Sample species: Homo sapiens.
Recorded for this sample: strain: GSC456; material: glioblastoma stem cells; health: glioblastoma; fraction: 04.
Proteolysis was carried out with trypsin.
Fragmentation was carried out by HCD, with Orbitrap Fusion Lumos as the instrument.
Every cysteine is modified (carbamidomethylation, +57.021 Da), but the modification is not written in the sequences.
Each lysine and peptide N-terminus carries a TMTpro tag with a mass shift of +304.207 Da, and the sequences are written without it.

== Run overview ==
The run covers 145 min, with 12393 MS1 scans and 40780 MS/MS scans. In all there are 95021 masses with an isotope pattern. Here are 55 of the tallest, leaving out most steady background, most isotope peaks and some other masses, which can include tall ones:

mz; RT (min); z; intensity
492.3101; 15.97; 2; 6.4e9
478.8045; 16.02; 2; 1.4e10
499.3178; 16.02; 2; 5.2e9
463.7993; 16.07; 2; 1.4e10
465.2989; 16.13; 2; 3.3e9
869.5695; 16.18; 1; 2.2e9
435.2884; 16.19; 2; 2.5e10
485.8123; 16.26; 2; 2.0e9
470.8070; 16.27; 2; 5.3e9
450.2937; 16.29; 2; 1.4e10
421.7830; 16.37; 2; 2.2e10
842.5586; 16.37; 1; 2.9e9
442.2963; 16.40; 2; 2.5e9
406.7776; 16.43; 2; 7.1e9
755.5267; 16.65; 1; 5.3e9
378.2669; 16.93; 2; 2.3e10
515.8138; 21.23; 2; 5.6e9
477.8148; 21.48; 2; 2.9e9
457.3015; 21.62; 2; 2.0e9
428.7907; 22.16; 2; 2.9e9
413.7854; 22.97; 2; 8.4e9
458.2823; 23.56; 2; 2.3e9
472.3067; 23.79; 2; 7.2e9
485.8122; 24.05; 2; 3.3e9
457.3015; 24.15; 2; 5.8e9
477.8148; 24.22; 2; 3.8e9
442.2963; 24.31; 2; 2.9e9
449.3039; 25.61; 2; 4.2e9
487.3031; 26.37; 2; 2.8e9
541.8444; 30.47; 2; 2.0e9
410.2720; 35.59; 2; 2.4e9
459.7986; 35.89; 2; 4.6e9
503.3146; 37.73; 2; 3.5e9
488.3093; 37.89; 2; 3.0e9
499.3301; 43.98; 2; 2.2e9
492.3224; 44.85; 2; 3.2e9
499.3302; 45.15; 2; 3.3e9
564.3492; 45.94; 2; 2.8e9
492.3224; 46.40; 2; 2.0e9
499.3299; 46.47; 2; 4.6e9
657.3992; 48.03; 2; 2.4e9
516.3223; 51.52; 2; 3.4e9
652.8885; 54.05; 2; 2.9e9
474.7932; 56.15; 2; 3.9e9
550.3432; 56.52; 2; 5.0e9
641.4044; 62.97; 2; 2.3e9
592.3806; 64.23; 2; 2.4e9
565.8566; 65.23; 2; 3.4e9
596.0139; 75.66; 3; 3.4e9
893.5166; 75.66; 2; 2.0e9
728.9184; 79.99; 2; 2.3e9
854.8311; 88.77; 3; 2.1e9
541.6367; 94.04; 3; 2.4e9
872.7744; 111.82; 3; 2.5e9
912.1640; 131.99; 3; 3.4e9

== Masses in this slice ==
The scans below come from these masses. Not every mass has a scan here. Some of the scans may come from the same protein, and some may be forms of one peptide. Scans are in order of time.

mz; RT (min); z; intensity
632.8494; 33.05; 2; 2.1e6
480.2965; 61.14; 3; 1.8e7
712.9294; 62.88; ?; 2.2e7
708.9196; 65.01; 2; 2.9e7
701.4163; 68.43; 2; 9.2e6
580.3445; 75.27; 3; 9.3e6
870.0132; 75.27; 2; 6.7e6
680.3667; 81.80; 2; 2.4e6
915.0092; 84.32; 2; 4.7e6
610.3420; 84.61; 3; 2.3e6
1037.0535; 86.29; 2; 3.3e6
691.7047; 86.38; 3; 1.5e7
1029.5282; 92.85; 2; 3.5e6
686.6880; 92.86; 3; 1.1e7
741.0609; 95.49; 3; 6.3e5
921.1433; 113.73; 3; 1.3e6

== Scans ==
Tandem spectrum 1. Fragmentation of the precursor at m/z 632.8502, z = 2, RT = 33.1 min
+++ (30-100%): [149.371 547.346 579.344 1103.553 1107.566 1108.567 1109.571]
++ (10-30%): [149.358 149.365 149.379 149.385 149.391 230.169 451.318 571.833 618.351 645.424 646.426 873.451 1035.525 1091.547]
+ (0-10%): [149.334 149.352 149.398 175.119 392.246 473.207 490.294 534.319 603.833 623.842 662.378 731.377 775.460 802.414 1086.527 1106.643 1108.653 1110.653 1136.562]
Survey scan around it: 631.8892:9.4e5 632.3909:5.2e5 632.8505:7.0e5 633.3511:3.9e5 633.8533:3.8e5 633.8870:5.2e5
Best hit: SAAAGLGGGGSR (probable, 90%)
Source protein: Oxysterol-binding protein-related protein 10 (OSBPL10, Q9BXB5)
Peak annotations:
- 175.119: y1
- 392.246: b1
- 473.207: y6-NH3
- 534.319: b3
- 623.842: parent-H2O++
- 662.378: b5
- 731.377: y9
- 775.460: b6
- 802.414: y10
- 873.451: y11

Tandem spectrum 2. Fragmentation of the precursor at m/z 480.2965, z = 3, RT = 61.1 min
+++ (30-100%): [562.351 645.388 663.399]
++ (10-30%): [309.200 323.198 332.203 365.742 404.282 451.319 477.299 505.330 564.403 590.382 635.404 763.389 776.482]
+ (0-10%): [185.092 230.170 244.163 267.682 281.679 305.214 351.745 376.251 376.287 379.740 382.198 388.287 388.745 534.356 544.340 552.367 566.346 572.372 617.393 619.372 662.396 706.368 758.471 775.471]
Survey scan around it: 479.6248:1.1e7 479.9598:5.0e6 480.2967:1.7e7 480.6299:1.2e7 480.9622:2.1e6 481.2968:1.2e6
Best hit: VTGT[Dehydrated]LETK (uncertain, 45%); VTGTLE[Dehydrated]TK (outside chance, 20%); VTGTLET[Dehydrated]K (outside chance, 15%)
Too few site-determining ions to place the modification firmly.
Source protein: Non-selective voltage-gated ion channel VDAC2 (VDAC2, P45880), if the peptide is right
Peak annotations, assuming the first:
- 267.682: y2-H2O++
- 305.214: whole tag
- 332.203: y3-H2O++
- 376.287: a1
- 388.745: y4-H2O++
- 404.282: b1
- 451.319: y1
- 505.330: b2
- 534.356: a3
- 544.340: b3-H2O
- 552.367: y2
- 562.351: b3
- 617.393: a4
- 645.388: b4
- 663.399: y3-H2O
- 758.471: b5
- 776.482: y4-H2O

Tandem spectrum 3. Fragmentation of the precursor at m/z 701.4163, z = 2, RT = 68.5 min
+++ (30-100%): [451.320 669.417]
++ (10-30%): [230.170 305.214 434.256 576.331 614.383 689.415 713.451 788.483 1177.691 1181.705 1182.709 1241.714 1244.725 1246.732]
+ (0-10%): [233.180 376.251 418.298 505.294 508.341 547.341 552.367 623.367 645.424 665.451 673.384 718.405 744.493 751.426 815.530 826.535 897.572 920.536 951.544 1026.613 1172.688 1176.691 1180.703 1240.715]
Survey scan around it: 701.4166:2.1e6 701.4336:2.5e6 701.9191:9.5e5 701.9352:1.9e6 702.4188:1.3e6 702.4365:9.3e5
Best hit: LGM[Oxidation]DLTK (probable, 90%)
Source protein: Oxysterol-binding protein-related protein 10 (OSBPL10, Q9BXB5) (or a close relative)
Peak annotations:
- 305.214: whole tag
- 418.298: b1
- 451.320: y1
- 552.367: y2
- 665.451: y3
- 669.417: parent-CH4SO++
- 673.384: b4-CH4SO
- 920.536: y6-CH4SO
Probably mixed in: AEAIVYK (2+, m/z 701.43): b2 505.294, b3 576.331, y2 614.383, b4 689.415, y3 713.451, b5 788.483, y4 826.535, y5 897.572, b6 951.544, y6 1026.613

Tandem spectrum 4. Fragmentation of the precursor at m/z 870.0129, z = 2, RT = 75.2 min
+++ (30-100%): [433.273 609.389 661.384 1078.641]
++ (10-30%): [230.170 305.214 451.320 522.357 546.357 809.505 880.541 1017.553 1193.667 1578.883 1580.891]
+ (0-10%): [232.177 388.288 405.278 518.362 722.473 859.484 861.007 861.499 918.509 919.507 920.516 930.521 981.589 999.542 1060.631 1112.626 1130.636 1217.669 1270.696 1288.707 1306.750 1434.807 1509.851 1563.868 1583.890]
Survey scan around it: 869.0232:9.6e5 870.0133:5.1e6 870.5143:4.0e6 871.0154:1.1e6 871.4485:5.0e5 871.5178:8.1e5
Best hit: QLDPTASISAK (secure, 99%)
Source protein: Non-selective voltage-gated ion channel VDAC2 (VDAC2, P45880)
Peak annotations:
- 305.214: whole tag
- 405.278: a1
- 433.273: b1
- 451.320: y1
- 518.362: a2
- 522.357: y2
- 546.357: b2
- 609.389: y3
- 661.384: b3
- 722.473: y4
- 809.505: y5
- 859.484: b5
- 861.007: parent-H2O++
- 861.499: parent-NH3++
- 880.541: y6
- 930.521: b6
- 981.589: y7
- 999.542: b7-H2O
- 1017.553: b7
- 1060.631: y8-H2O
- 1078.641: y8
- 1112.626: b8-H2O
- 1130.636: b8
- 1193.667: y9
- 1217.669: b9
- 1270.696: b10-H2O
- 1288.707: b10
- 1306.750: y10

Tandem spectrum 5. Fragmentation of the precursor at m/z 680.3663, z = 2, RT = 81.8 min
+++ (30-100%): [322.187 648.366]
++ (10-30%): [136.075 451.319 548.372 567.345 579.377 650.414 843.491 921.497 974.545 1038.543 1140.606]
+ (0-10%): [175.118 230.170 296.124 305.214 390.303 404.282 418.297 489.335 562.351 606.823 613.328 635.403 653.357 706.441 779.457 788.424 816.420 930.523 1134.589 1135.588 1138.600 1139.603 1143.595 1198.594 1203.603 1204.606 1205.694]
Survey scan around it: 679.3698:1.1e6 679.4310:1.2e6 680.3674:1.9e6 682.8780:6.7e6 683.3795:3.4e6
Best hit: LM[Oxidation]ASLSDFR (probable, 90%)
Source protein: Transforming growth factor beta-1-induced transcript 1 protein (TGFB1I1, O43294)
Peak annotations:
- 175.118: y1
- 305.214: whole tag
- 322.187: y2
- 390.303: a1
- 418.297: b1
- 648.366: parent-CH4SO++
- 974.545: b7-CH4SO
- 1038.543: b7

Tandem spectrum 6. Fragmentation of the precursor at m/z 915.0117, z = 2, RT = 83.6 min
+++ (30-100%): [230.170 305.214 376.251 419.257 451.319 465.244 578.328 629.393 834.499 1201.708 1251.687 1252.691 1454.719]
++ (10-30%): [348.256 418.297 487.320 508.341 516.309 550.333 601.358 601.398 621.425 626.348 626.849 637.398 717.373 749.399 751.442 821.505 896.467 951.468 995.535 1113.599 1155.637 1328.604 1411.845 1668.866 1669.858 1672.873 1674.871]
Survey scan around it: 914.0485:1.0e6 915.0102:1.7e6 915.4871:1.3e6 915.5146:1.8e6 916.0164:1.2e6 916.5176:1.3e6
Best hit: CIPPSYADLGK (secure, 99%)
Source protein: Non-selective voltage-gated ion channel VDAC2 (VDAC2, P45880)
Peak annotations:
- 305.214: whole tag
- 451.319: y1
- 465.244: b1
- 508.341: y2
- 550.333: a2
- 578.328: b2
- 621.425: y3
- 626.348: y9++
- 1251.687: y9

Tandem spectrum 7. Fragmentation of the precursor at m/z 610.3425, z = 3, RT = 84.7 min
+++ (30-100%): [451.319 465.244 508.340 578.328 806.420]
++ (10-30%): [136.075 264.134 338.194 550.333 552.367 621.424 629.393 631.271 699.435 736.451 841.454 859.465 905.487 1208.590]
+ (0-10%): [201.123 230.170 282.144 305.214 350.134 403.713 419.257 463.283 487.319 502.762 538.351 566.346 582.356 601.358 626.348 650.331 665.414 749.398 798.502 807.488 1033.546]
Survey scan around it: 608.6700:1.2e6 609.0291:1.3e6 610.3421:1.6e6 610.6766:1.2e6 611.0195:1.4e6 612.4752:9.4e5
The same neutral mass as scan 6, at another charge. Recurring here: that scan's b1, b2, y1, y2, y3 and y9++.
Best hit: CIPPSYADLGK (secure, 99%)
Source protein: Non-selective voltage-gated ion channel VDAC2 (VDAC2, P45880)
Peak annotations:
- 136.075: Imm-Y
- 264.134: int PPS-H2O
- 282.144: int PPS
- 305.214: whole tag
- 350.134: int YAD
- 451.319: y1
- 465.244: b1
- 508.340: y2
- 550.333: a2
- 578.328: b2
- 621.424: y3
- 626.348: y9++
- 631.271: int PPSYAD
- 736.451: y4
- 807.488: y5
- 841.454: b5-H2O
- 859.465: b5
- 1208.590: b8

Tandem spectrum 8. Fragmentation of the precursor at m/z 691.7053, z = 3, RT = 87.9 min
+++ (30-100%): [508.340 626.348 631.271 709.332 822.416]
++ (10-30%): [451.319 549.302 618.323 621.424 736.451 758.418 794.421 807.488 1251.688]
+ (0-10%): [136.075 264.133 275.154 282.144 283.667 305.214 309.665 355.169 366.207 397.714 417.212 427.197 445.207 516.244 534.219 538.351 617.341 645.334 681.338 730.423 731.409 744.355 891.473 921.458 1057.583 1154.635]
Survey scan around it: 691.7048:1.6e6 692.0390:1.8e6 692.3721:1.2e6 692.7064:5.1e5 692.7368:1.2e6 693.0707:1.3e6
Relative to scan 6, this peptide measures about 244.09 Da heavier. Shared peaks include that scan's y1, y2, y3, y9 and y9++. Moved by the same mass: that scan's b1 to 709.332 (b3 here), b2 to 822.416 (b4 here).
Best hit: PM[Oxidation]CIPPSYADLGK (probable, 95%)
Source protein: Non-selective voltage-gated ion channel VDAC2 (VDAC2, P45880)
Peak annotations:
- 136.075: Imm-Y
- 264.133: int PPS-H2O
- 282.144: int PPS
- 305.214: whole tag
- 445.207: int PPSY
- 451.319: y1
- 508.340: y2
- 516.244: int PPSYA
- 534.219: int PSYAD
- 549.302: b2
- 617.341: y9-H2O++
- 621.424: y3
- 626.348: y9++
- 631.271: int PPSYAD
- 645.334: b3-CH4SO
- 681.338: a3
- 709.332: b3
- 736.451: y4
- 758.418: b4-CH4SO
- 794.421: a4
- 807.488: y5
- 822.416: b4
- 1057.583: y7
- 1154.635: y8
- 1251.688: y9

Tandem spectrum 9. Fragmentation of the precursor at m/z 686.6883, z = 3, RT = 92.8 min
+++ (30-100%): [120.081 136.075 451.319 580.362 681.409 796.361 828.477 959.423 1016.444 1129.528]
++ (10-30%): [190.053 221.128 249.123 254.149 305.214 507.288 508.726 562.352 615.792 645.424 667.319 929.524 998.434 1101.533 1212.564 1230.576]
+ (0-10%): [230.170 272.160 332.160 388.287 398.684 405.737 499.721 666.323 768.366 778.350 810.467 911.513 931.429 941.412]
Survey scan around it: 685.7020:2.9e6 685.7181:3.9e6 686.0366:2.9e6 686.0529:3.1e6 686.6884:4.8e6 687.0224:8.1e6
Best hit: W[Oxidation]CEYGLTFTEK (probable, 90%)
Source protein: Non-selective voltage-gated ion channel VDAC2 (VDAC2, P45880)
Peak annotations:
- 120.081: Imm-F
- 136.075: Imm-Y
- 221.128: int TF-CO
- 249.123: int TF
- 254.149: int GLT-H2O
- 272.160: int GLT
- 305.214: whole tag
- 405.737: y4-H2O++
- 451.319: y1
- 507.288: b1
- 562.352: y2-H2O
- 580.362: y2
- 667.319: b2
- 681.409: y3
- 768.366: a3
- 778.350: b3-H2O
- 796.361: b3
- 810.467: y4-H2O
- 828.477: y4
- 911.513: y5-H2O
- 929.524: y5
- 931.429: a4
- 941.412: b4-H2O
- 959.423: b4
- 998.434: b5-H2O
- 1016.444: b5
- 1101.533: a6
- 1129.528: b6
- 1212.564: b7-H2O
- 1230.576: b7

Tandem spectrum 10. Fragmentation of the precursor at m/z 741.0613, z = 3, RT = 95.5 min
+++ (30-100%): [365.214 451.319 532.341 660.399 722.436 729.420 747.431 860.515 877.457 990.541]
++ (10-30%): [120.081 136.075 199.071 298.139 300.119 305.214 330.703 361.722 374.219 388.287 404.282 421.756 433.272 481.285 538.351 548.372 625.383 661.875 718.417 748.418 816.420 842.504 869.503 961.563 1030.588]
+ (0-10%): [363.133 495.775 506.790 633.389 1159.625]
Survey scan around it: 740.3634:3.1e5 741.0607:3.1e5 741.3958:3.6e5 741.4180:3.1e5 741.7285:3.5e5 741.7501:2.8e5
Best hit: NITDEIM[Oxidation]SQFPSSK (secure, 99%)
Source protein: Transforming growth factor beta-1-induced transcript 1 protein (TGFB1I1, O43294)
Peak annotations:
- 120.081: Imm-F
- 305.214: whole tag
- 361.722: y4++
- 363.133: int M[Oxidation]SQ
- 451.319: y1
- 532.341: b2
- 538.351: y2
- 625.383: y3
- 633.389: b3
- 722.436: y4
- 748.418: b4
- 869.503: y5
- 877.457: b5
- 990.541: b6

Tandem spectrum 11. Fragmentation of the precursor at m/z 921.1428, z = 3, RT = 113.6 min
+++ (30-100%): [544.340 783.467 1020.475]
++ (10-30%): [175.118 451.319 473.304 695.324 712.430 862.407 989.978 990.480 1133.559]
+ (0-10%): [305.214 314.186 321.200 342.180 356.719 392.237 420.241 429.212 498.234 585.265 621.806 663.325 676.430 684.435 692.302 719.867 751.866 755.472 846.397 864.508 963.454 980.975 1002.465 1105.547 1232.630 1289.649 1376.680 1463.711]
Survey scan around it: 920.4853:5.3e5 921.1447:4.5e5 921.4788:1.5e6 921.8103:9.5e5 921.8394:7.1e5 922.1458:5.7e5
Best hit: PAAPAAPPFSSSSGVLGTGLCELDR (secure, 99%)
Source protein: Transforming growth factor beta-1-induced transcript 1 protein (TGFB1I1, O43294)
Peak annotations:
- 175.118: y1
- 305.214: whole tag
- 342.180: int PPF
- 429.212: int PPFS
- 473.304: b2
- 544.340: b3
- 684.435: a5
- 692.302: y5
- 712.430: b5
- 755.472: a6
- 783.467: b6
- 862.407: y7
- 963.454: y8
- 980.975: y19-H2O++
- 989.978: y19++
- 990.480: y19++ iso1
- 1002.465: y9-H2O
- 1020.475: y9
- 1133.559: y10
- 1232.630: y11
- 1289.649: y12
- 1376.680: y13
- 1463.711: y14

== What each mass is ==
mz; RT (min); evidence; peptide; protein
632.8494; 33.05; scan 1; SAAAGLGGGGSR; OSBPL10
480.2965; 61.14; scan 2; VTGT[Dehydrated]LETK (only a guess); VDAC2, if the peptide is right
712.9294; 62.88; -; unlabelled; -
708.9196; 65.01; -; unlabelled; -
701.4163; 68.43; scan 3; LGM[Oxidation]DLTK; OSBPL10 (or a close relative)
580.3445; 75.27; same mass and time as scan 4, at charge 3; QLDPTASISAK; VDAC2
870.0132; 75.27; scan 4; QLDPTASISAK; VDAC2
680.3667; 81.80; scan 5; LM[Oxidation]ASLSDFR; TGFB1I1
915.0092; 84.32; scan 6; CIPPSYADLGK; VDAC2
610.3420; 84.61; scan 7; CIPPSYADLGK; VDAC2
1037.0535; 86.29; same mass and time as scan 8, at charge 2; PM[Oxidation]CIPPSYADLGK; VDAC2
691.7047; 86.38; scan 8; PM[Oxidation]CIPPSYADLGK; VDAC2
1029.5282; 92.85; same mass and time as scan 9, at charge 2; W[Oxidation]CEYGLTFTEK; VDAC2
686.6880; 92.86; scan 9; W[Oxidation]CEYGLTFTEK; VDAC2
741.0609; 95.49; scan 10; NITDEIM[Oxidation]SQFPSSK; TGFB1I1
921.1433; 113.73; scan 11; PAAPAAPPFSSSSGVLGTGLCELDR; TGFB1I1

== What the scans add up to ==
- Scans 1 and 3: 2 peptides of Oxysterol-binding protein-related protein 10 (OSBPL10, Q9BXB5). These scans cover residues 44-55 and 409-415 of its 764 residues. 1 of the peptides could also come from a close relative.
- Scans 4, 6, 7, 8 and 9: 4 peptides of Non-selective voltage-gated ion channel VDAC2 (VDAC2, P45880). These scans cover residues 11-23, 75-85 and 237-247 of its 294 residues. Scan 2 may belong here too.
- Scans 5, 10 and 11: 3 peptides of Transforming growth factor beta-1-induced transcript 1 protein (TGFB1I1, O43294). These scans cover residues 71-95, 106-119 and 161-169 of its 461 residues.